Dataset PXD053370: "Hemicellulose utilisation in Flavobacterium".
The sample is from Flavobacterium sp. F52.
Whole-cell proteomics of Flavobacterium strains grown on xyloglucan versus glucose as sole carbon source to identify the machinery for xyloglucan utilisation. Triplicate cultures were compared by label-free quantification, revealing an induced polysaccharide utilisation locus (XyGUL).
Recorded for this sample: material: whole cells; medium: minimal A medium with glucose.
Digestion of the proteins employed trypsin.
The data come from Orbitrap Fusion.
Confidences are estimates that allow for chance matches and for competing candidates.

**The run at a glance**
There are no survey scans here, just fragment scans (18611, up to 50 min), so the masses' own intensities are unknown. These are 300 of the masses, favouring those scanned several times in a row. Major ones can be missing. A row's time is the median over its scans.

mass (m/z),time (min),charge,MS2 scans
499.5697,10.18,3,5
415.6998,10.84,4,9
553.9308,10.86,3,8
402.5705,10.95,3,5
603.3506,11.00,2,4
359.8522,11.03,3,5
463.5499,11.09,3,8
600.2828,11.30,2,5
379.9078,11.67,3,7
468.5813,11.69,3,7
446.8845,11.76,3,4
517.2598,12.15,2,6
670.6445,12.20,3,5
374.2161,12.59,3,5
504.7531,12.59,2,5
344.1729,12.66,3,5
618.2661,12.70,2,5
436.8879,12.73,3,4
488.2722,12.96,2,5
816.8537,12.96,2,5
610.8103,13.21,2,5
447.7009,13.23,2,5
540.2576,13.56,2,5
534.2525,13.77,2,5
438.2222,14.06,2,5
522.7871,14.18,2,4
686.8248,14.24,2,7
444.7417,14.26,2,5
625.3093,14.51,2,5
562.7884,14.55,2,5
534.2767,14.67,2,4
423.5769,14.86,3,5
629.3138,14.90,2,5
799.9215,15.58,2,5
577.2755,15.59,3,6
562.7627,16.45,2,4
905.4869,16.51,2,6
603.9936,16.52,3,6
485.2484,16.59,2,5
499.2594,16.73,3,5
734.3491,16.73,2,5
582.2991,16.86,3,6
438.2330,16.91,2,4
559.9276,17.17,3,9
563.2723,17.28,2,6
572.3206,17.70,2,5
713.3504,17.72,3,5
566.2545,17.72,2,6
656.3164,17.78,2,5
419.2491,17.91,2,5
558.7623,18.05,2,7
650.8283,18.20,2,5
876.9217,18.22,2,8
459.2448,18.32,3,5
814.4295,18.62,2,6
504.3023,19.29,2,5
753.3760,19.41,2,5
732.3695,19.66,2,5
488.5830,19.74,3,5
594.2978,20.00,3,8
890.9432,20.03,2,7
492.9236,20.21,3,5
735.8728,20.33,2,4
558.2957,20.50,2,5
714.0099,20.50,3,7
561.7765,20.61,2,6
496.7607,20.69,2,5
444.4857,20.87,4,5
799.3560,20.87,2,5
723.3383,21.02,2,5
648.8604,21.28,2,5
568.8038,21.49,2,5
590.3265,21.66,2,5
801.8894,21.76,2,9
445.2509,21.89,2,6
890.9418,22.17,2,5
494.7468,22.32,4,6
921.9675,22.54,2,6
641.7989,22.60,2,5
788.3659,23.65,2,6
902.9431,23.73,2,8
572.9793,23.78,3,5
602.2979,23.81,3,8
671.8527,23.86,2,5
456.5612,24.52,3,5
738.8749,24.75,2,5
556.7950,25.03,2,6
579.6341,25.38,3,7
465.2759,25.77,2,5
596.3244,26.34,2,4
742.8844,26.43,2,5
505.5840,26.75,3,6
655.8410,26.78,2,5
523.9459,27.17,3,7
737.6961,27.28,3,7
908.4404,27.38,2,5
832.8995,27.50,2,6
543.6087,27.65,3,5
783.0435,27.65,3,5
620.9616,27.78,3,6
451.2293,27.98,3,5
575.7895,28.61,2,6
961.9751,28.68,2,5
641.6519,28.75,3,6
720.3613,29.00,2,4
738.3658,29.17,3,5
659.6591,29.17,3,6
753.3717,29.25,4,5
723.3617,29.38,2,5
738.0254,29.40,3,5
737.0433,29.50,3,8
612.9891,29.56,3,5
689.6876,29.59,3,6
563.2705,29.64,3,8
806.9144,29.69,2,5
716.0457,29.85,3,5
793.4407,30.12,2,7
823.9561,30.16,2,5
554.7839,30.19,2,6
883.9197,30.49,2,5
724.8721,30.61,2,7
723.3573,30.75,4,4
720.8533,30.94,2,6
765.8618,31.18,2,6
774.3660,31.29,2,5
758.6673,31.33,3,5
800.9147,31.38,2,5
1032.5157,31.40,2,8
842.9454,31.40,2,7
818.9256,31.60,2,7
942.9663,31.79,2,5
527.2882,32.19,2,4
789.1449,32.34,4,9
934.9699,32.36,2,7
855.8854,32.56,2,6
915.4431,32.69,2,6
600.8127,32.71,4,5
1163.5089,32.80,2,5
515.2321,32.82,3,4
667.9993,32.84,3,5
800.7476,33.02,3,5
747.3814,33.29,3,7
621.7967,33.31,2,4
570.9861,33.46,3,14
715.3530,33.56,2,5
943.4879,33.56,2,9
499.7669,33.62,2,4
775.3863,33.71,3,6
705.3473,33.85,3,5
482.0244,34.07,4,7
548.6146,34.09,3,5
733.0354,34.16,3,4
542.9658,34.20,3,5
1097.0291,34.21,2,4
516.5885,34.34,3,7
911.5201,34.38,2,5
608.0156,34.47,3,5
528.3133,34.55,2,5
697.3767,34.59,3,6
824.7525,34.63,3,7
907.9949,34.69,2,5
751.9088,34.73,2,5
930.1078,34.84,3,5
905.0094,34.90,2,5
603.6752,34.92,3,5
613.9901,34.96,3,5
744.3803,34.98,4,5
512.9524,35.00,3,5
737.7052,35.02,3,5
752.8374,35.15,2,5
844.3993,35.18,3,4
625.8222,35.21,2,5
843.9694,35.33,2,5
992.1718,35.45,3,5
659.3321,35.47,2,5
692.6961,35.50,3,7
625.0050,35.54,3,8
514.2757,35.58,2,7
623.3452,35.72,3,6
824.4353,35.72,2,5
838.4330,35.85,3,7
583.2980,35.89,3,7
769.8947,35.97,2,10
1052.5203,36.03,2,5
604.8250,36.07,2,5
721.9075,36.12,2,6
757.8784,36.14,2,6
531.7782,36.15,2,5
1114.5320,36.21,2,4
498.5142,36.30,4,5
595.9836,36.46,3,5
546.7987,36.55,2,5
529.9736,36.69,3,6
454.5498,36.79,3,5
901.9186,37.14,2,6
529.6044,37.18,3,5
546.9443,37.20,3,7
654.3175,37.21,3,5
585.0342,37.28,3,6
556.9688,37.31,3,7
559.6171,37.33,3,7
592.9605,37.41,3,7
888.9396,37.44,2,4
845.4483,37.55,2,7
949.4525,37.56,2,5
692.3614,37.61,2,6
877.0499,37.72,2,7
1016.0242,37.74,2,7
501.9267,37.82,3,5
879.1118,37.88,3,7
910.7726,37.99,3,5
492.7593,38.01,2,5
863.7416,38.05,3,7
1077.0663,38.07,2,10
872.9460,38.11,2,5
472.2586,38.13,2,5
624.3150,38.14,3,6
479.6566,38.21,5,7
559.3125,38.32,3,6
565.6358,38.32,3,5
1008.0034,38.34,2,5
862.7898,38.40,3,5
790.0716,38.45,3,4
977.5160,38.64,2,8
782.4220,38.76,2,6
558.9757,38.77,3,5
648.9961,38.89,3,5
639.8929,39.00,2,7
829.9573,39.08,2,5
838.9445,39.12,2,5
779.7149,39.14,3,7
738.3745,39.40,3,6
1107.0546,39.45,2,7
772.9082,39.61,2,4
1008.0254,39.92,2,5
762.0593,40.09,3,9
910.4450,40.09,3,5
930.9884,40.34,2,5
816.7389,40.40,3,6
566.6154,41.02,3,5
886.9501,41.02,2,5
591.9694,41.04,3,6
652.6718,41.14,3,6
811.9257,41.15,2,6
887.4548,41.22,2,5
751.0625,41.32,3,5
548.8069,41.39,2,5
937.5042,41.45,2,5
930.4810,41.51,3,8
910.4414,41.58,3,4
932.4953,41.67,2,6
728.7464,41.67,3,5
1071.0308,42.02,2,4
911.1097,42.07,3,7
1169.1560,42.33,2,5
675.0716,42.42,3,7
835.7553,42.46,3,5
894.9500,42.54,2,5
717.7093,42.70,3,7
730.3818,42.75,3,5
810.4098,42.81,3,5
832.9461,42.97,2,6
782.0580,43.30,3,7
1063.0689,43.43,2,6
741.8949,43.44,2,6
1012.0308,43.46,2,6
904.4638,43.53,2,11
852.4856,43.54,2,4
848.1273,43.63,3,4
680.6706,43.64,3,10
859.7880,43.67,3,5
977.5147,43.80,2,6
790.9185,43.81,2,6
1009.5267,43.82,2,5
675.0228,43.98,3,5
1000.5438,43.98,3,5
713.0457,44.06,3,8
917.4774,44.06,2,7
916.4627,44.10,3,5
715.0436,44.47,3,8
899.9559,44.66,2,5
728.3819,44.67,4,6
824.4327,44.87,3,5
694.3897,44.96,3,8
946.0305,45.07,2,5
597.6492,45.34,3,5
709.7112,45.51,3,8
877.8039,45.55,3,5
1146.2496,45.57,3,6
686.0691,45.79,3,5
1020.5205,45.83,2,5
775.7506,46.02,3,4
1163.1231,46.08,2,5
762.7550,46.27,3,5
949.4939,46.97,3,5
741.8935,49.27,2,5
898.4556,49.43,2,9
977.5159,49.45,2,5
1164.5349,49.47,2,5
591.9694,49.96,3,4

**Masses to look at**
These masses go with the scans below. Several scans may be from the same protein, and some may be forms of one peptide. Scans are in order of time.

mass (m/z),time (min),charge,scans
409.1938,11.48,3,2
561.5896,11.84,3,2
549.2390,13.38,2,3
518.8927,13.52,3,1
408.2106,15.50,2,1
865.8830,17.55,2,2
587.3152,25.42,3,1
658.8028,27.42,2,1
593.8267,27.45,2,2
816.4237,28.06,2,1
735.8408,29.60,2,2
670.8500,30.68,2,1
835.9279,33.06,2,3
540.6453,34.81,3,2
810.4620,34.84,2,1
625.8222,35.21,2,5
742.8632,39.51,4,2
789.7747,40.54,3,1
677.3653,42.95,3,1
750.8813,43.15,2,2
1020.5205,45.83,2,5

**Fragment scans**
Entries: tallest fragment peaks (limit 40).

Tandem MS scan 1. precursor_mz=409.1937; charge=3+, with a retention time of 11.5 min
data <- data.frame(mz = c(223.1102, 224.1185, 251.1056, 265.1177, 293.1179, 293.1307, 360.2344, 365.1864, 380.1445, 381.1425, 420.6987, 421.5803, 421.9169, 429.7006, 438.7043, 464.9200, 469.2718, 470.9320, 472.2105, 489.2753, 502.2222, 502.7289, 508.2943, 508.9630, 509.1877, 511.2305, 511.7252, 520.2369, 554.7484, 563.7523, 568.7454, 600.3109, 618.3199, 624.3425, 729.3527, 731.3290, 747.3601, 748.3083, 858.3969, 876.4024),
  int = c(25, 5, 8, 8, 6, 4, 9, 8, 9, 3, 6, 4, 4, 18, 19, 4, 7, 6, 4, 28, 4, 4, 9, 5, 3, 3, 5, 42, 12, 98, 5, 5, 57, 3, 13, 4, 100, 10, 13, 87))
Candidate: VSYEEEEGRK [99%]
Source protein: Cold shock protein CspA (cspV, A0A1G5BH31, Flavobacterium anhuiense)
Peak labels: 360.2344 y3+ | 380.1445 int. SYE | 429.7006 y7-H2O++ | 438.7043 y7++ | 472.2105 int. EEGR | 489.2753 y4+ | 509.1877 int. SYEE | 511.2305 y8-H2O++ | 511.7252 y8-NH3++ | 520.2369 y8++ | 554.7484 y9-H2O++ | 563.7523 y9++ | 600.3109 y5-H2O+ | 618.3199 y5+ | 729.3527 y6-H2O+ | 747.3601 y6+ | 858.3969 y7-H2O+ | 876.4024 y7+

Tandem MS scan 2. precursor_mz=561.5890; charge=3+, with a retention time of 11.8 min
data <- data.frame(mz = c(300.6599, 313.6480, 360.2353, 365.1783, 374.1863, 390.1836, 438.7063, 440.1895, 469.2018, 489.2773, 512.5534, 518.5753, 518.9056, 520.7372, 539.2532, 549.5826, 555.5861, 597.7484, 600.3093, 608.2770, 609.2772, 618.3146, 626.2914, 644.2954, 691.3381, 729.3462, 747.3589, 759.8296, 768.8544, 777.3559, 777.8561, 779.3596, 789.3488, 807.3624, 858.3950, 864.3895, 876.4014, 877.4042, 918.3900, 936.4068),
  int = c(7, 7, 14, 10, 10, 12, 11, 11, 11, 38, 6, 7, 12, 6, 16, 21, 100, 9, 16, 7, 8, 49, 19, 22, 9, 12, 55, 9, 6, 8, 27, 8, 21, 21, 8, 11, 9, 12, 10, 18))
Compared with scan 1, the neutral mass is about 457.19 Da heavier. Shared peaks include that scan's y3+, y4+, y5+, y6+, y7+ and y7++.
Candidate: EGDRVSYEEEEGRK [99%]
Source protein: Cold shock protein CspA (cspV, A0A1G5BH31, Flavobacterium anhuiense)
Peak labels: 300.6599 y5-H2O++ | 313.6480 b6-H2O++ | 360.2353 y3+ | 365.1783 y6-H2O++ | 374.1863 y6++ | 438.7063 y7++ | 440.1895 b4-H2O+ | 489.2773 y4+ | 518.5753 y13+++ | 518.9056 y13+++ isotope | 539.2532 b5-H2O+ | 555.5861 precursor-H2O+++ | 597.7484 b10++ | 600.3093 y5-H2O+ | 618.3146 y5+ | 626.2914 b6-H2O+ | 644.2954 b6+ | 691.3381 y11++ | 729.3462 y6-H2O+ | 747.3589 y6+ | 759.8296 b13-H2O++ | 768.8544 y13-NH3++ | 777.3559 y13++ | 789.3488 b7-H2O+ | 807.3624 b7+ | 858.3950 y7-H2O+ | 876.4014 y7+ | 918.3900 b8-H2O+ | 936.4068 b8+

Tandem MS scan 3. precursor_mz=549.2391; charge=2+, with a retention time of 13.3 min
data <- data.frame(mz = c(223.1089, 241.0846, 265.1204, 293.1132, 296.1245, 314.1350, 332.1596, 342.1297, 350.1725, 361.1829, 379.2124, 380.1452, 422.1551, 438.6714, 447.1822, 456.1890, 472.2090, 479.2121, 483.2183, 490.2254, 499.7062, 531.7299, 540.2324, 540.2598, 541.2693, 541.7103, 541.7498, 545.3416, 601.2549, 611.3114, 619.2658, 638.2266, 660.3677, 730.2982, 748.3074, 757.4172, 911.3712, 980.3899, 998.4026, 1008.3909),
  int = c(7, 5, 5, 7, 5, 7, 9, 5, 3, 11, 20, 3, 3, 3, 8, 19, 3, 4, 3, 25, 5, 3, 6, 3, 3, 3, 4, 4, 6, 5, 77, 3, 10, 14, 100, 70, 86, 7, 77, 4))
Relative to scan 1, the neutral mass is about 128.10 Da lighter. Shifted by that mass, divided by the ion's charge: scan 1's y4+ to 361.1829 (y3+ here), y5+ to 490.2254 (y4+ here), y6+ to 619.2658 (y5+ here), y7+ to 748.3074 (y6+ here), y8++ to 456.1890 (y7++ here).
Candidate: VSYEEEEGR [99%]
Source protein: Cold shock protein CspA (cspV, A0A1G5BH31, Flavobacterium anhuiense)
Peak labels: 293.1132 int. YE | 332.1596 b3-H2O+ | 350.1725 b3+ | 361.1829 y3+ | 380.1452 int. SYE | 422.1551 int. YEE | 447.1822 y7-H2O++ | 456.1890 y7++ | 472.2090 y4-H2O+ | 479.2121 b4+ | 490.2254 y4+ | 499.7062 y8++ | 540.2324 precursor-H2O++ | 601.2549 y5-H2O+ | 619.2658 y5+ | 730.2982 y6-H2O+ | 748.3074 y6+ | 911.3712 y7+ | 980.3899 y8-H2O+ | 998.4026 y8+

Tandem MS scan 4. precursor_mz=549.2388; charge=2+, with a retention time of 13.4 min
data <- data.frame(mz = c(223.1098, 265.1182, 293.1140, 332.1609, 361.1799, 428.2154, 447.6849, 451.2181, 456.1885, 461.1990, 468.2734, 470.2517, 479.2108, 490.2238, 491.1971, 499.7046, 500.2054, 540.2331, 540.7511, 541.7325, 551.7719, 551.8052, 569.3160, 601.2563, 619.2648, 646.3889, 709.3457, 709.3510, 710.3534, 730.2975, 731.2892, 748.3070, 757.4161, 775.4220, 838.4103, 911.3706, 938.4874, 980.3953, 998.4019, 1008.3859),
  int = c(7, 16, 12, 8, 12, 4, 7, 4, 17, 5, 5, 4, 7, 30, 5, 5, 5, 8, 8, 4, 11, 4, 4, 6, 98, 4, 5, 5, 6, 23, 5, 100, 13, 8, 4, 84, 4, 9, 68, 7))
The same precursor as scan 3 and at about the same time. Shared peaks include scan 3's y3+, y4+, y5+, y6+, y7+, y7++, y8+ and y8++.
Candidate: VSYEEEEGR [99%]
Source protein: Cold shock protein CspA (cspV, A0A1G5BH31, Flavobacterium anhuiense)
Peak labels: 265.1182 int. YE-CO | 293.1140 int. YE | 332.1609 b3-H2O+ | 361.1799 y3+ | 451.2181 a4+ | 456.1885 y7++ | 461.1990 b4-H2O+ | 479.2108 b4+ | 490.2238 y4+ | 499.7046 y8++ | 500.2054 y8++ isotope | 540.2331 precursor-H2O++ | 601.2563 y5-H2O+ | 619.2648 y5+ | 730.2975 y6-H2O+ | 748.3070 y6+ | 911.3706 y7+ | 980.3953 y8-H2O+ | 998.4019 y8+

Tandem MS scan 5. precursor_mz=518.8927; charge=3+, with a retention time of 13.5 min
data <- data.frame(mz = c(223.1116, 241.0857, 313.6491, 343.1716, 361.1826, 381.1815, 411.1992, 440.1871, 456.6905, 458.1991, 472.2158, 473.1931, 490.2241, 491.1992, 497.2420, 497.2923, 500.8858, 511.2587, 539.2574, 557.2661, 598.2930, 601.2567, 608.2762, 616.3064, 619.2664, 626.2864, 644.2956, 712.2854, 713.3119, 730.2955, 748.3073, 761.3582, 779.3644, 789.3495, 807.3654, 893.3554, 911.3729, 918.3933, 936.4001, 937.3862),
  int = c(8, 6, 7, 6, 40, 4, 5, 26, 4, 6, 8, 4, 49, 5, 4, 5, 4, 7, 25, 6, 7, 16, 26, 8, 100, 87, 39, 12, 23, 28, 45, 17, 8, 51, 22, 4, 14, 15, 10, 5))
Compared with scan 2, this peptide measures about 128.09 Da lighter. Shared peaks include scan 2's b6+, b7+ and b8+. Shifted by that mass, divided by the ion's charge: scan 2's y4+ to 361.1826 (y3+ here), y5+ to 490.2241 (y4+ here), y6+ to 619.2664 (y5+ here), y7+ to 748.3073 (y6+ here), y13++ to 713.3119 (y12++ here).
Candidate: EGDRVSYEEEEGR [99%]
Source protein: Cold shock protein CspA (cspV, A0A1G5BH31, Flavobacterium anhuiense)
Peak labels: 313.6491 b6-H2O++ | 343.1716 y3-H2O+ | 361.1826 y3+ | 440.1871 b4-H2O+ | 458.1991 b4+ | 472.2158 y4-H2O+ | 473.1931 y4-NH3+ | 490.2241 y4+ | 491.1992 y8-NH3++ | 539.2574 b5-H2O+ | 557.2661 b5+ | 601.2567 y5-H2O+ | 616.3064 a6+ | 619.2664 y5+ | 626.2864 b6-H2O+ | 644.2956 b6+ | 713.3119 y12++ | 730.2955 y6-H2O+ | 748.3073 y6+ | 779.3644 a7+ | 789.3495 b7-H2O+ | 807.3654 b7+ | 893.3554 y7-H2O+ | 911.3729 y7+ | 918.3933 b8-H2O+ | 936.4001 b8+

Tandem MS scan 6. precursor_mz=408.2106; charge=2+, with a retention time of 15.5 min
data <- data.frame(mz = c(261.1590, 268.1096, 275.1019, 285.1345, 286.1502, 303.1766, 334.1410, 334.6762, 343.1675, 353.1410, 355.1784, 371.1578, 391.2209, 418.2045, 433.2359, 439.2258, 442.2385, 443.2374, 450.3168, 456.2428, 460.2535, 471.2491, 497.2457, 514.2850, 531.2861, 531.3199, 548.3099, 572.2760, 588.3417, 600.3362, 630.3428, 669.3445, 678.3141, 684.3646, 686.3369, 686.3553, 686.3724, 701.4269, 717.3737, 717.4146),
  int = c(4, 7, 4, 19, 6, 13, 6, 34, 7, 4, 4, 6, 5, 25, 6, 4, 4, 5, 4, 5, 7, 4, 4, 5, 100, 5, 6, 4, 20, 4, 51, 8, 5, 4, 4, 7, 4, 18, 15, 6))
Candidate: FHLDGAR [99%]
Source protein: Threonine aldolase (NU08_4000, A0A444VTR7, Flavobacterium anhuiense)
Peak labels: 285.1345 b2+ | 286.1502 y3-NH3+ | 303.1766 y3+ | 334.6762 y6++ | 418.2045 y4+ | 531.2861 y5+

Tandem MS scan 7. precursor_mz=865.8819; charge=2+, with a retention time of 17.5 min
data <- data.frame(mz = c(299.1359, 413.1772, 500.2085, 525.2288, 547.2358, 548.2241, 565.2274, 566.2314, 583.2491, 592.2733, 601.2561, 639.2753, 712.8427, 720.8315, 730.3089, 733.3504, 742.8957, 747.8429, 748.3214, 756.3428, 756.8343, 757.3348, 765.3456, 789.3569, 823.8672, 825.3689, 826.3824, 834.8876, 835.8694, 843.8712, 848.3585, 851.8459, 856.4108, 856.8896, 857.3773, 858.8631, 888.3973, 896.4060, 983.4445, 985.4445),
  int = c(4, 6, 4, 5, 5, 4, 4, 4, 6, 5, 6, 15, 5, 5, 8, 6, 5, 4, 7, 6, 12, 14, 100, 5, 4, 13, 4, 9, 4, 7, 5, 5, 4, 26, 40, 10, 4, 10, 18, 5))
Candidate: SNPNSTFSASVNM(ox)GSSK [99%]
Source protein: LPS-assembly protein LptD central domain-containing protein (BB050_03004, A0AAC9D1X3, Flavobacterium anhuiense)
Peak labels: 299.1359 b3+ | 413.1772 b4+ | 500.2085 b5+ | 525.2288 y5+ | 583.2491 b6-H2O+ | 601.2561 b6+ | 639.2753 y6+ | 730.3089 b7-H2O+ | 733.3504 y15-CH4SO++ | 748.3214 b7+ | 756.3428 y15-H2O++ | 756.8343 y15-NH3++ | 757.3348 y15-NH3++ isotope | 765.3456 y15++ | 825.3689 y8+ | 857.3773 precursor-NH3++ | 896.4060 y9+ | 983.4445 y10+

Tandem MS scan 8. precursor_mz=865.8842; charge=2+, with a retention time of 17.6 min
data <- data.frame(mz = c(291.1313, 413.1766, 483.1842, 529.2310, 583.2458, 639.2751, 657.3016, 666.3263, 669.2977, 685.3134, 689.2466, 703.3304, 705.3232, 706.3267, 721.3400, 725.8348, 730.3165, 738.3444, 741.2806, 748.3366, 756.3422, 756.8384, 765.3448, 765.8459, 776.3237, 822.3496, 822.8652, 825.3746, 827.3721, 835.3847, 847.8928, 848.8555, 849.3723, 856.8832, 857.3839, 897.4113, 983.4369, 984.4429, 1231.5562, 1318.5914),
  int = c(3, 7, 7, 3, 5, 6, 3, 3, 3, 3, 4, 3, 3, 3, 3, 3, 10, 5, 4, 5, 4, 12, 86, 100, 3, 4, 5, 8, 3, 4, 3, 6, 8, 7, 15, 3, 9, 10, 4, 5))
Same precursor as scan 7 and at about the same time. Shared peaks include scan 7's b4+, y6+, y8+, y10+ and y15++.
Candidate: SNPNSTFSASVNM(ox)GSSK [90%]
Source protein: LPS-assembly protein LptD central domain-containing protein (BB050_03004, A0AAC9D1X3, Flavobacterium anhuiense)
Peak labels: 413.1766 b4+ | 483.1842 b5-NH3+ | 583.2458 b6-H2O+ | 639.2751 y6+ | 730.3165 b7-H2O+ | 738.3444 y7+ | 756.3422 y15-H2O++ | 756.8384 y15-NH3++ | 765.3448 y15++ | 765.8459 y15++ isotope | 825.3746 y8+ | 856.8832 precursor-H2O++ | 857.3839 precursor-H2O++ isotope | 983.4369 y10+ | 984.4429 y10+ isotope | 1231.5562 y12+ | 1318.5914 y13+

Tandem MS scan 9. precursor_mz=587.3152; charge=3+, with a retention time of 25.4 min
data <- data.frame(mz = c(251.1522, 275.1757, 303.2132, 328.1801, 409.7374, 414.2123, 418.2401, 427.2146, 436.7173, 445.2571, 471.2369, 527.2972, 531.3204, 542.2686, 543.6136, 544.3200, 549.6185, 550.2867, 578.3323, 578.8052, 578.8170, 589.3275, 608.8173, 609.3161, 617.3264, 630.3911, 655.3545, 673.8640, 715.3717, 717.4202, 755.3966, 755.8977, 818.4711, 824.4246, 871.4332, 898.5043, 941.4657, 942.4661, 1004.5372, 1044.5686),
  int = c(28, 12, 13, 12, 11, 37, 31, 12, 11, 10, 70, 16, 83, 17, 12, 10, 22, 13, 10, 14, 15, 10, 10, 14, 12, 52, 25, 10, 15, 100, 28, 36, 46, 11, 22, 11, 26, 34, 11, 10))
Candidate: LHYIQTDATSVLDRK [99%]
Source protein: N-acetylmuramoyl-L-alanine amidase (amiD, A0A444W472, Flavobacterium anhuiense)
Peak labels: 251.1522 b2+ | 303.2132 y2+ | 328.1801 b5++ | 409.7374 y7++ | 414.2123 b3+ | 418.2401 y3+ | 427.2146 b7-H2O++ | 445.2571 y8++ | 527.2972 b4+ | 531.3204 y4+ | 542.2686 int. HYIQ | 549.6185 y14+++ | 608.8173 y11-NH3++ | 609.3161 y11-NH3++ isotope | 617.3264 y11++ | 630.3911 y5+ | 655.3545 b5+ | 673.8640 y12++ | 717.4202 y6+ | 755.3966 y13++ | 755.8977 y13++ isotope | 818.4711 y7+ | 871.4332 b7+ | 942.4661 b8+ | 1004.5372 y9+

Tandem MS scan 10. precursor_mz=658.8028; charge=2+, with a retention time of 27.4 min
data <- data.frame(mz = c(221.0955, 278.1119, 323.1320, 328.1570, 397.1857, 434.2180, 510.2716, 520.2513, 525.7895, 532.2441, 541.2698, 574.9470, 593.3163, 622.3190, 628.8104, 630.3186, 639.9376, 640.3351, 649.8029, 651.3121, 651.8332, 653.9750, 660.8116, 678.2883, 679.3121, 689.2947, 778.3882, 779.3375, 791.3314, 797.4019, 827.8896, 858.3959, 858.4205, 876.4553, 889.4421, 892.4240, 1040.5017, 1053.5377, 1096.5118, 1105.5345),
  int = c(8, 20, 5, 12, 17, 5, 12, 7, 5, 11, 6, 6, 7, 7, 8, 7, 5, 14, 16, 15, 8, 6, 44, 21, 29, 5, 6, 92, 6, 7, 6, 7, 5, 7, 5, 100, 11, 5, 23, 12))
Candidate: GYGFITDEETGK [99%]
Source protein: Cold shock protein CspA (cspV, A0A1G5BH31, Flavobacterium anhuiense)
Peak labels: 221.0955 b2+ | 278.1119 b3+ | 434.2180 y4+ | 520.2513 y9++ | 649.8029 precursor-H2O++ | 678.2883 y6+ | 779.3375 y7+ | 892.4240 y8+ | 1096.5118 y10+

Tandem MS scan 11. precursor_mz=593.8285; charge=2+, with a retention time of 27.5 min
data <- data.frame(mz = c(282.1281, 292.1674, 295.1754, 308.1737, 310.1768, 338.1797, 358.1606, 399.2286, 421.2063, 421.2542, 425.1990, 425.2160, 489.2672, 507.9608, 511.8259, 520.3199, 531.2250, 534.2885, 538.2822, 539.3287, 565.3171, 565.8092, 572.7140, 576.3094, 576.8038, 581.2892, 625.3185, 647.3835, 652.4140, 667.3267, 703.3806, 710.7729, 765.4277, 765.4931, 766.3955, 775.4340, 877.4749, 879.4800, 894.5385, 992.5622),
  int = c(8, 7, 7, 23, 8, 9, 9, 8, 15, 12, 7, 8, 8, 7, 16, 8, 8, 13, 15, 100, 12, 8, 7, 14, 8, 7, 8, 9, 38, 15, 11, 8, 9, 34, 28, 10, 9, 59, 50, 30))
Candidate: GHIIVELDYK [99%]
Source protein: peptidylprolyl isomerase (ppiB_1, A0AAC9GGM7, Flavobacterium anhuiense)
Peak labels: 308.1737 b3+ | 310.1768 y2+ | 358.1606 int. ELD | 421.2542 b4+ | 425.1990 y3+ | 520.3199 b5+ | 538.2822 y4+ | 565.3171 y9++ | 667.3267 y5+ | 766.3955 y6+ | 877.4749 b8+ | 879.4800 y7+ | 992.5622 y8+
Probably co-isolated: YKELLPPGIR/2 at m/z 593.35, with 421.2063 b3+ | 534.2885 b4+ | 539.3287 y5+ | 652.4140 y6+ | 765.4931 y7+ | 894.5385 y8+

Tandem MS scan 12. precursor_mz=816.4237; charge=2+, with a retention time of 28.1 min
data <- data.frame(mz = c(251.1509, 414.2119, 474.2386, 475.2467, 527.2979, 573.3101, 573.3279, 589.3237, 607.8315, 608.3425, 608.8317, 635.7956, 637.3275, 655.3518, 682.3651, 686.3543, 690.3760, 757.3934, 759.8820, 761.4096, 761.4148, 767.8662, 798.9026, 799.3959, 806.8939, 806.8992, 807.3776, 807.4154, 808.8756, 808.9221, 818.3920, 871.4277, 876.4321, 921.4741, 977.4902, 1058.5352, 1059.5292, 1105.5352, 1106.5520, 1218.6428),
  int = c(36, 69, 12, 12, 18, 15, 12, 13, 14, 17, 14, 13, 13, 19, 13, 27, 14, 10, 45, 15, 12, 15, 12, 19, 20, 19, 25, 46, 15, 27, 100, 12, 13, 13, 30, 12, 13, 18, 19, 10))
Against scan 9, the neutral mass is about 128.09 Da lighter. The peaks in common include scan 9's b2+, b3+, b4+, b5+ and b7+. Moved by the same mass: that scan's y6+ to 589.3237 (y5+ here), y7+ to 690.3760 (y6+ here), y9+ to 876.4321 (y8+ here).
Candidate: LHYIQTDATSVLDR [99%]
Source protein: N-acetylmuramoyl-L-alanine amidase (amiD, A0A444W472, Flavobacterium anhuiense)
Peak labels: 251.1509 b2+ | 414.2119 b3+ | 527.2979 b4+ | 589.3237 y5+ | 655.3518 b5+ | 690.3760 y6+ | 759.8820 y13++ | 761.4148 y7+ | 807.4154 precursor-H2O++ | 871.4277 b7+ | 876.4321 y8+ | 977.4902 y9+ | 1105.5352 y10+ | 1218.6428 y11+
Probably co-isolated: MKVDVHAVNFTVDR/2 at m/z 815.92, with 474.2386 b4+ | 637.3275 y5+ | 921.4741 y8+ | 1058.5352 y9+

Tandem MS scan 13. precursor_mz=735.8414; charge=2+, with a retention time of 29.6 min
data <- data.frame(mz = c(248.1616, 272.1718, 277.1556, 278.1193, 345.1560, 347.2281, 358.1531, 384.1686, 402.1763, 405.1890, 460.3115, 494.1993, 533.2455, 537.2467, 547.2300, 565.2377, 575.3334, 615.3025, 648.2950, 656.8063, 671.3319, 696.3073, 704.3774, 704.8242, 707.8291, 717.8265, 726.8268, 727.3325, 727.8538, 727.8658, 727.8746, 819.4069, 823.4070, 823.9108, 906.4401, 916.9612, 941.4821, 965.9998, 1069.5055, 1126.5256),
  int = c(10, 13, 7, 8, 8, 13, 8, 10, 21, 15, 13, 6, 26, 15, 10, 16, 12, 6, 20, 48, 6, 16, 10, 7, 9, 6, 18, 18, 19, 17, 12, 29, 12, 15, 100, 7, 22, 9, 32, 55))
Candidate: GTWGYSDEDLVTK [99%]
Source protein: Phosphoglycerol transferase MdoB (SAMN02927916_3048, A0ABY0LVV8, Flavobacterium anhuiense)
Peak labels: 248.1616 y2+ | 345.1560 b3+ | 347.2281 y3+ | 384.1686 b4-H2O+ | 402.1763 b4+ | 460.3115 y4+ | 494.1993 int. WGYS | 537.2467 a5+ | 547.2300 b5-H2O+ | 565.2377 b5+ | 575.3334 y5+ | 648.2950 y11-NH3++ | 656.8063 y11++ | 704.3774 y6+ | 726.8268 precursor-H2O++ | 727.3325 precursor-NH3++ | 819.4069 y7+ | 906.4401 y8+ | 1069.5055 y9+ | 1126.5256 y10+

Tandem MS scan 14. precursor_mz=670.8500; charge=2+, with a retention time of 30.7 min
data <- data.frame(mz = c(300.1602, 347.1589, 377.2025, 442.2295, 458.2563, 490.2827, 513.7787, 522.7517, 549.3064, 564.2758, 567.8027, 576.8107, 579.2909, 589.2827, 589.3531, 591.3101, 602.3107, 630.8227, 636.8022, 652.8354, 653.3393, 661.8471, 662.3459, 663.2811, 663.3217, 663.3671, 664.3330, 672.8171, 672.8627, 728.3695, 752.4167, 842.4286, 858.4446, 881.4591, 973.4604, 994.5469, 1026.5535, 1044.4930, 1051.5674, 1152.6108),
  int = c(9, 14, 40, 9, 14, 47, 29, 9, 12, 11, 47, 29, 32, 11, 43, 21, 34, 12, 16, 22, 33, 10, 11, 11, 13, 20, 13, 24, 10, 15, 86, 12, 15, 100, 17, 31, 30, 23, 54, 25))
Candidate: TTSGLEYVITEK [85%] or TSTGLEYVITEK [10%]
The peaks leave doubt about the order of one residue pair.
Source protein: peptidylprolyl isomerase (ppiB_1, A0AAC9GGM7, Flavobacterium anhuiense)
Peak labels (best match): 347.1589 b4+ | 377.2025 y3+ | 442.2295 b5-H2O+ | 490.2827 y4+ | 589.2827 b6+ | 589.3531 y5+ | 661.8471 precursor-H2O++ | 662.3459 precursor-H2O++ isotope | 752.4167 y6+ | 881.4591 y7+ | 994.5469 y8+ | 1051.5674 y9+

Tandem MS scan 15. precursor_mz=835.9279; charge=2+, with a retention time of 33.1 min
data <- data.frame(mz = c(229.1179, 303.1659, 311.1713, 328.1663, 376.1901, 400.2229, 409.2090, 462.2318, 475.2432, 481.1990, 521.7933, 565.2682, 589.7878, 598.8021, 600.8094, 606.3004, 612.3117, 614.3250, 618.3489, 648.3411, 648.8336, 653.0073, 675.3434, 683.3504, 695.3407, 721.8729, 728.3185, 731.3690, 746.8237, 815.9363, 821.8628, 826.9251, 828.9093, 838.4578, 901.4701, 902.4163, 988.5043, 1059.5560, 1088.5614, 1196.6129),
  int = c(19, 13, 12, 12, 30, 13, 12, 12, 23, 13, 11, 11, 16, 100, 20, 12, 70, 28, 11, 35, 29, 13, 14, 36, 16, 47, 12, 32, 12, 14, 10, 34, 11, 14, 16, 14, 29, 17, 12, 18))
Candidate: DIFVHASGINAEELR [99%]
Source protein: Cold shock protein CspA (cspV, A0A1G5BH31, Flavobacterium anhuiense)
Peak labels: 229.1179 b2+ | 376.1901 b3+ | 400.2229 y3-NH3+ | 589.7878 y11-H2O++ | 598.8021 y11++ | 612.3117 b5+ | 648.3411 y12++ | 683.3504 b6+ | 721.8729 y13++ | 731.3690 y6+ | 826.9251 precursor-H2O++ | 901.4701 y8+ | 988.5043 y9+ | 1059.5560 y10+ | 1196.6129 y11+

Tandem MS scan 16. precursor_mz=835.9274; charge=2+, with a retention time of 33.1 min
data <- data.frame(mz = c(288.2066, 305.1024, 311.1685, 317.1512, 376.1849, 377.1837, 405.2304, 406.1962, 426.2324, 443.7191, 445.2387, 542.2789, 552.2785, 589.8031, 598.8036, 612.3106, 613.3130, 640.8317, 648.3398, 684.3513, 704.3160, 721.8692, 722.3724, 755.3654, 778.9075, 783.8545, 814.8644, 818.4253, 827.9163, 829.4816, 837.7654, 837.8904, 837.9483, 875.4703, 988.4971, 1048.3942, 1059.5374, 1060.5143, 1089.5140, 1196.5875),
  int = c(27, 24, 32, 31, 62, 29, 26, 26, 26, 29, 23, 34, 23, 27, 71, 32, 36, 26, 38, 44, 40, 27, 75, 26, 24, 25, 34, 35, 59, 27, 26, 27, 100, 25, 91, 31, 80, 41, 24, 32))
The same precursor as scan 15 and at about the same time. The peaks in common include that scan's b3+, b5+, y9+, y10+, y11+, y11++, y12++ and y13++.
Candidate: DIFVHASGINAEELR [90%]
Source protein: Cold shock protein CspA (cspV, A0A1G5BH31, Flavobacterium anhuiense)
Peak labels: 288.2066 y2+ | 376.1849 b3+ | 589.8031 y11-H2O++ | 598.8036 y11++ | 612.3106 b5+ | 648.3398 y12++ | 721.8692 y13++ | 988.4971 y9+ | 1059.5374 y10+ | 1196.5875 y11+

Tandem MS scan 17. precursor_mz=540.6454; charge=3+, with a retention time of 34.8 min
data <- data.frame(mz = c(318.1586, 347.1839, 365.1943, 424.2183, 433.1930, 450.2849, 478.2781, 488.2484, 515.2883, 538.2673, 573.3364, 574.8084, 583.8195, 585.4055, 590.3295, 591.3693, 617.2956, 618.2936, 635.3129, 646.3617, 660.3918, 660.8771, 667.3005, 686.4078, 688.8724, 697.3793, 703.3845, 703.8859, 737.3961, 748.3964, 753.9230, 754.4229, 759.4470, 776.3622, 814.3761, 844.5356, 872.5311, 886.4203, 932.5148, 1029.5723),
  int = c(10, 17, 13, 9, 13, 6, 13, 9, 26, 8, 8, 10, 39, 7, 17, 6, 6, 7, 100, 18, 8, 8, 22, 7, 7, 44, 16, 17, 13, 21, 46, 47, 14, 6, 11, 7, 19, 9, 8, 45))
Candidate: IINIHPALLPNYGGK [99%]
Source protein: Phosphoribosylglycinamide formyltransferase (purN, A0A444W2G6, Flavobacterium anhuiense)
Peak labels: 318.1586 y6++ | 365.1943 int. NIH | 424.2183 y4+ | 478.2781 int. INIH | 488.2484 int. LPNY | 515.2883 y10++ | 538.2673 y5+ | 583.8195 y11++ | 591.3693 b5+ | 618.2936 y6-NH3+ | 635.3129 y6+ | 688.8724 y13-NH3++ | 697.3793 y13++ | 748.3964 y7+ | 753.9230 y14++ | 754.4229 y14++ isotope | 759.4470 b7+ | 844.5356 a8+ | 872.5311 b8+ | 932.5148 y9+ | 1029.5723 y10+

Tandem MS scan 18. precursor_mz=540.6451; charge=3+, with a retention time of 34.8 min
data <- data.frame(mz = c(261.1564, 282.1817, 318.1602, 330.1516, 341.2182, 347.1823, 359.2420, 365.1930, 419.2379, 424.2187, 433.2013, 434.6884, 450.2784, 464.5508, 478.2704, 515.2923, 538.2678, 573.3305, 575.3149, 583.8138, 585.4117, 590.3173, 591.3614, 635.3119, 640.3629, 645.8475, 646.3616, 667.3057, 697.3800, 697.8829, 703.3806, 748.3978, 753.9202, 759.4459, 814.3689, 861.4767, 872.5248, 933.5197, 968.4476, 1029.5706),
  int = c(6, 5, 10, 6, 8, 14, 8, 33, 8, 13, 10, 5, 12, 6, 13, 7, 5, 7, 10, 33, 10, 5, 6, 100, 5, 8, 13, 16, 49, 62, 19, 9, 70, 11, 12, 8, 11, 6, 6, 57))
Same precursor as scan 17 and at about the same time. Recurring here: scan 17's y6+, y6++, y7+, y10+, y10++, y11++, y13++ and y14++.
Candidate: IINIHPALLPNYGGK [99%]
Source protein: Phosphoribosylglycinamide formyltransferase (purN, A0A444W2G6, Flavobacterium anhuiense)
Peak labels: 261.1564 y3+ | 282.1817 int. PAL | 318.1602 y6++ | 341.2182 b3+ | 365.1930 int. NIH | 419.2379 int. IHPA | 424.2187 y4+ | 515.2923 y10++ | 538.2678 y5+ | 575.3149 y11-NH3++ | 583.8138 y11++ | 591.3614 b5+ | 635.3119 y6+ | 640.3629 y12++ | 697.3800 y13++ | 697.8829 y13++ isotope | 748.3978 y7+ | 753.9202 y14++ | 759.4459 b7+ | 861.4767 y8+ | 872.5248 b8+ | 1029.5706 y10+

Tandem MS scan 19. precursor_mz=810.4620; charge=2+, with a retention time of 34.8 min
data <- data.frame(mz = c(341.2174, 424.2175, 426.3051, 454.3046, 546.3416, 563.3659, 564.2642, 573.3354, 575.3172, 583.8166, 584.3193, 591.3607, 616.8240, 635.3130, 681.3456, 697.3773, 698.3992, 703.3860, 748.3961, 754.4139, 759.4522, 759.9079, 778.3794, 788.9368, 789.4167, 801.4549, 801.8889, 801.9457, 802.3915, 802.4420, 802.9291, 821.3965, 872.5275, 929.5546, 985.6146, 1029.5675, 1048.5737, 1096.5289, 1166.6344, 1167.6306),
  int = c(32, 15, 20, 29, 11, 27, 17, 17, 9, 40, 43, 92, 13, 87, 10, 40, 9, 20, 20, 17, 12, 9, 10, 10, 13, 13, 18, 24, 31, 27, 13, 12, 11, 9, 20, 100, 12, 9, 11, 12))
Same neutral mass as scan 18, at another charge and at about the same time. Recurring here: that scan's b7+, b8+, y4+, y6+, y7+, y10+, y11++ and y13++.
Candidate: IINIHPALLPNYGGK [99%]
Source protein: Phosphoribosylglycinamide formyltransferase (purN, A0A444W2G6, Flavobacterium anhuiense)
Peak labels: 341.2174 b3+ | 424.2175 y4+ | 426.3051 a4+ | 454.3046 b4+ | 563.3659 a5+ | 583.8166 y11++ | 584.3193 y11++ isotope | 591.3607 b5+ | 635.3130 y6+ | 697.3773 y13++ | 748.3961 y7+ | 759.4522 b7+ | 801.4549 precursor-H2O++ | 801.9457 precursor-NH3++ | 802.4420 precursor-NH3++ isotope | 872.5275 b8+ | 985.6146 b9+ | 1029.5675 y10+ | 1166.6344 y11+ | 1167.6306 y11+ isotope

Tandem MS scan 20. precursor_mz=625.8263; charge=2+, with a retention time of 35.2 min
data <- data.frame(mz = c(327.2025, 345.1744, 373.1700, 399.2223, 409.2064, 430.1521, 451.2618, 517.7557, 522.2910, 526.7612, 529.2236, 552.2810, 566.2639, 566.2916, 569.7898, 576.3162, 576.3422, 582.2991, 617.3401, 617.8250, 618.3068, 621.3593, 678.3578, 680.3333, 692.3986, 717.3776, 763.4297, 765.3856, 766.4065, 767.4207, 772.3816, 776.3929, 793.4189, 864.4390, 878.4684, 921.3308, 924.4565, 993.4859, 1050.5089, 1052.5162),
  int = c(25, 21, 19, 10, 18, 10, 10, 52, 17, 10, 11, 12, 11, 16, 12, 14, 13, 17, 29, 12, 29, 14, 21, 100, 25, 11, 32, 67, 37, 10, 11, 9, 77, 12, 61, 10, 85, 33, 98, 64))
Candidate: VVQMLNDYLR [90%]
Source protein: N-acetylmuramoyl-L-alanine amidase (amiD, A0A444W472, Flavobacterium anhuiense)
Peak labels: 327.2025 b3+ | 451.2618 y3+ | 517.7557 y8-H2O++ | 526.7612 y8++ | 566.2916 y4+ | 680.3333 y5+ | 776.3929 y6-NH3+ | 793.4189 y6+ | 924.4565 y7+ | 1052.5162 y8+
Probably co-isolated: SEGVISLNEFR/2 at m/z 625.82, with 373.1700 b4+ | 678.3578 y5+ | 765.3856 y6+ | 878.4684 y7+

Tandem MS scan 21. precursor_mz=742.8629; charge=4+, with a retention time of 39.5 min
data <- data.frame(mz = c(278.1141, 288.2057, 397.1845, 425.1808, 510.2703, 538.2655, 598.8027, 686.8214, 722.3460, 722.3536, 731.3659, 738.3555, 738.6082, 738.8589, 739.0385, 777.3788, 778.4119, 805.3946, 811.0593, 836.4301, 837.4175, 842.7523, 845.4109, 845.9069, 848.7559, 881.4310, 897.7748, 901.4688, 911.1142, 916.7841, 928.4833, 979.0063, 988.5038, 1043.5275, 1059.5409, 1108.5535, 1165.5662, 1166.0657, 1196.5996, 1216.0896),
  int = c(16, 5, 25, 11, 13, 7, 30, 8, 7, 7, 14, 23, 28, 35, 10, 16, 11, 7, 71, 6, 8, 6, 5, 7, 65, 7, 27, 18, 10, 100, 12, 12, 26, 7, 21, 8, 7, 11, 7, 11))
Compared with scan 15, this peptide measures about 1297.58 Da heavier. The peaks in common include that scan's y6+, y8+, y9+, y10+, y11+ and y11++.
Candidate: GYGFITDEETGKDIFVHASGINAEELR [99%]
Source protein: Cold shock protein CspA (cspV, A0A1G5BH31, Flavobacterium anhuiense)
Peak labels: 278.1141 b3+ | 288.2057 y2+ | 397.1845 a4+ | 425.1808 b4+ | 510.2703 a5+ | 538.2655 b5+ | 598.8027 y11++ | 731.3659 y6+ | 738.3555 precursor-H2O++++ | 738.6082 precursor-NH3++++ | 738.8589 precursor-NH3++++ isotope | 739.0385 y20+++ | 777.3788 y21+++ | 778.4119 y14++ | 811.0593 y22+++ | 848.7559 y23+++ | 897.7748 y24+++ | 901.4688 y8+ | 916.7841 y25+++ | 928.4833 y17++ | 979.0063 y18++ | 988.5038 y9+ | 1043.5275 y19++ | 1059.5409 y10+ | 1165.5662 y21++ | 1166.0657 y21++ isotope | 1196.5996 y11+ | 1216.0896 y22++

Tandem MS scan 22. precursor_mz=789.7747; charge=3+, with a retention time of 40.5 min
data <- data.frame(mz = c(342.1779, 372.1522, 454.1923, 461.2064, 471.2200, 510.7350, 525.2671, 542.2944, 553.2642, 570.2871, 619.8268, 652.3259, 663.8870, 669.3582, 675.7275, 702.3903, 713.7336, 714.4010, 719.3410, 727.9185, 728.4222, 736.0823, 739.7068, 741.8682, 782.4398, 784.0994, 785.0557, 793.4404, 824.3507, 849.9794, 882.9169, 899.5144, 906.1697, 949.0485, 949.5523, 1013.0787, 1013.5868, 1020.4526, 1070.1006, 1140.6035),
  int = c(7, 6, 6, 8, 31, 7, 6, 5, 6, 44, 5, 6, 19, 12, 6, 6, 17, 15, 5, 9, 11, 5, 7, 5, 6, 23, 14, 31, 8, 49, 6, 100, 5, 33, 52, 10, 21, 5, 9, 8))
Candidate: VENQVVIMQPNLKPLQFEIK [90%]
Source protein: Phosphoglycerol transferase MdoB (SAMN02927916_3048, A0ABY0LVV8, Flavobacterium anhuiense)
Peak labels: 342.1779 int. NQV | 372.1522 int. ENQ | 454.1923 b4-NH3+ | 471.2200 b4+ | 542.2944 a5+ | 553.2642 b5-NH3+ | 570.2871 b5+ | 652.3259 b6-NH3+ | 663.8870 y11++ | 669.3582 b6+ | 713.7336 y18+++ | 727.9185 y12++ | 728.4222 y12++ isotope | 782.4398 b7+ | 784.0994 precursor-NH3+++ | 793.4404 y13++ | 849.9794 y14++ | 899.5144 y15++ | 949.0485 y16++ | 949.5523 y16++ isotope | 1013.0787 y17++ | 1013.5868 y17++ isotope | 1070.1006 y18++

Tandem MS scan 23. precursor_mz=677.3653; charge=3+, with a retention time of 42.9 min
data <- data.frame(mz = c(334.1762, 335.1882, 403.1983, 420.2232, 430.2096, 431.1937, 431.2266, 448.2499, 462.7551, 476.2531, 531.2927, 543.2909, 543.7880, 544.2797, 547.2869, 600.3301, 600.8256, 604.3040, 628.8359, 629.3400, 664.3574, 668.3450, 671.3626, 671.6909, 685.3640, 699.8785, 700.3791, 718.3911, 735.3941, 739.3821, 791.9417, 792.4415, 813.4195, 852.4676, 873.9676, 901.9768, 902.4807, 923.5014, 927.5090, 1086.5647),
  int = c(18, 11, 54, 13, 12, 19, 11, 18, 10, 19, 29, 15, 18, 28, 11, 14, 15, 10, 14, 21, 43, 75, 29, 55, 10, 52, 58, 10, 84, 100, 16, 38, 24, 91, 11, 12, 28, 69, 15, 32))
Candidate: QVGYLAAAGLYALAHNIER [99%]
Source protein: Threonine aldolase (NU08_4000, A0A444VTR7, Flavobacterium anhuiense)
Peak labels: 334.1762 int. GYL | 430.2096 b4-H2O+ | 431.1937 b4-NH3+ | 531.2927 y4+ | 543.2909 b5-H2O+ | 543.7880 y9++ | 544.2797 b5-NH3+ | 600.3301 y10++ | 628.8359 y11++ | 629.3400 y11++ isotope | 664.3574 y12++ | 668.3450 y5+ | 671.3626 precursor-H2O+++ | 671.6909 precursor-NH3+++ | 685.3640 b7-H2O+ | 699.8785 y13++ | 700.3791 y13++ isotope | 735.3941 y14++ | 739.3821 y6+ | 791.9417 y15++ | 813.4195 b9-H2O+ | 852.4676 y7+ | 901.9768 y17++ | 923.5014 y8+ | 1086.5647 y9+

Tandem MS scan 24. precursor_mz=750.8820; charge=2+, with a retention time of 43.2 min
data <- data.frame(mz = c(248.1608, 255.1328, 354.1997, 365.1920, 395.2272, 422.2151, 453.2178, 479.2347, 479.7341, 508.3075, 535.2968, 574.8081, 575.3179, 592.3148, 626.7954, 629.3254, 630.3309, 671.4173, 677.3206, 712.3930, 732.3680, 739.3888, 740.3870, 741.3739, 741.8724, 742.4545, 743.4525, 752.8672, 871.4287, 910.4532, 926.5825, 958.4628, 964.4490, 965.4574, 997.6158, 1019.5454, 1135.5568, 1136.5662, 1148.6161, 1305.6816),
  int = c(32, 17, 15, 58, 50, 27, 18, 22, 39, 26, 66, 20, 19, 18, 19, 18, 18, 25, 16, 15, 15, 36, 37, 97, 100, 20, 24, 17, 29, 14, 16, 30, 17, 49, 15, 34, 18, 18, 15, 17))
Candidate: not identified
Several fragments fit a peptide of similar m/z: HGGLGLGFMSFFTK/2 at m/z 749.88, with 248.1608 y2+ | 365.1920 b4+ | 395.2272 y3+ | 422.2151 b5+ | 535.2968 b6+ | 629.3254 y5+ | 739.3888 b8+

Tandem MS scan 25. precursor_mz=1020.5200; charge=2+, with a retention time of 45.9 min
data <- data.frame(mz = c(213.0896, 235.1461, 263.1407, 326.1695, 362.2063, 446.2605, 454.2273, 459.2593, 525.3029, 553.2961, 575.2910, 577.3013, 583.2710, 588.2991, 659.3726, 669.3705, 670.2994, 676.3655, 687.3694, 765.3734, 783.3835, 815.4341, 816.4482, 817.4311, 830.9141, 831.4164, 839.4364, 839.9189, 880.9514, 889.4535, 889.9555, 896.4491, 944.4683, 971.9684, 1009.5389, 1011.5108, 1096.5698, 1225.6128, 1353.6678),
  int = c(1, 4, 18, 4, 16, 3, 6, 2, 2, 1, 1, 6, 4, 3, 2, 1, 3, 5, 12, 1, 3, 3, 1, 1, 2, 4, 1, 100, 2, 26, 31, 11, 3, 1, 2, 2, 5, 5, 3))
Candidate: VYVPDIQESLGYVMDAIK [99%]
Peak labels: 235.1461 a2+ | 263.1407 b2+ | 326.1695 int. PDI | 362.2063 b3+ | 446.2605 y4+ | 454.2273 int. PDIQ | 459.2593 b4+ | 577.3013 y5+ | 583.2710 int. PDIQE | 659.3726 a6+ | 670.2994 int. PDIQES | 676.3655 y6+ | 687.3694 b6+ | 815.4341 b7+ | 830.9141 y15-H2O++ | 831.4164 y15-H2O++ isotope | 839.4364 y7+ | 839.9189 y15++ | 889.4535 y16++ | 889.9555 y16++ isotope | 896.4491 y8+ | 944.4683 b8+ | 1009.5389 y9+ | 1011.5108 precursor-H2O++ | 1096.5698 y10+ | 1225.6128 y11+ | 1353.6678 y12+

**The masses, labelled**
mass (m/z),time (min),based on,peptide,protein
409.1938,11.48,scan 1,VSYEEEEGRK,cspV
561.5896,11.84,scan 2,EGDRVSYEEEEGRK,cspV
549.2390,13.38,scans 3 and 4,VSYEEEEGR,cspV
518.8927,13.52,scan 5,EGDRVSYEEEEGR,cspV
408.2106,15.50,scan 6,FHLDGAR,Threonine aldolase (A0A444VTR7)
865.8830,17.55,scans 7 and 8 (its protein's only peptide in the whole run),SNPNSTFSASVNM(ox)GSSK,LPS-assembly protein LptD central domain-containing protein (A0AAC9D1X3) (rests on one peptide)
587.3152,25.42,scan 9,LHYIQTDATSVLDRK,amiD
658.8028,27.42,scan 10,GYGFITDEETGK,cspV
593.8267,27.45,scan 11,GHIIVELDYK,peptidylprolyl isomerase (A0AAC9GGM7)
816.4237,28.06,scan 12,LHYIQTDATSVLDR,amiD
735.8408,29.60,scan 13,GTWGYSDEDLVTK,Phosphoglycerol transferase MdoB (A0ABY0LVV8)
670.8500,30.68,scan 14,TTSGLEYVITEK,peptidylprolyl isomerase (A0AAC9GGM7)
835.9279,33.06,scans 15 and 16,DIFVHASGINAEELR,cspV
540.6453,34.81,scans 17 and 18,IINIHPALLPNYGGK,purN
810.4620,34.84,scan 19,IINIHPALLPNYGGK,purN
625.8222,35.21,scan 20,VVQMLNDYLR,amiD
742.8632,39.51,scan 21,GYGFITDEETGKDIFVHASGINAEELR,cspV
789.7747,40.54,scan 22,VENQVVIMQPNLKPLQFEIK,Phosphoglycerol transferase MdoB (A0ABY0LVV8)
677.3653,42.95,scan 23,QVGYLAAAGLYALAHNIER,Threonine aldolase (A0A444VTR7)
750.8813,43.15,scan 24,unknown,-
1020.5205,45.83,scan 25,VYVPDIQESLGYVMDAIK,-

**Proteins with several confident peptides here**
- Scans 1, 2, 3, 4, 5, 10, 15, 16 and 21: 7 peptides of Cold shock protein CspA (cspV, A0A1G5BH31, Flavobacterium anhuiense). These scans cover residues 14-54 of its 64 residues.
- Scans 6 and 23: 2 peptides of Threonine aldolase (NU08_4000, A0A444VTR7, Flavobacterium anhuiense). These scans cover residues 167-173 and 234-252 of its 339 residues.
- Scans 9, 12 and 20: 3 peptides of N-acetylmuramoyl-L-alanine amidase (amiD, A0A444W472, Flavobacterium anhuiense). These scans cover residues 138-147 and 273-287 of its 301 residues.
- Scans 11 and 14: 2 peptides of peptidylprolyl isomerase (ppiB_1, A0AAC9GGM7, Flavobacterium anhuiense). These scans cover residues 38-47 and 232-243 of its 358 residues.
- Scans 13 and 22: 2 peptides of Phosphoglycerol transferase MdoB (SAMN02927916_3048, A0ABY0LVV8, Flavobacterium anhuiense). These scans cover residues 411-423 and 586-605 of its 645 residues.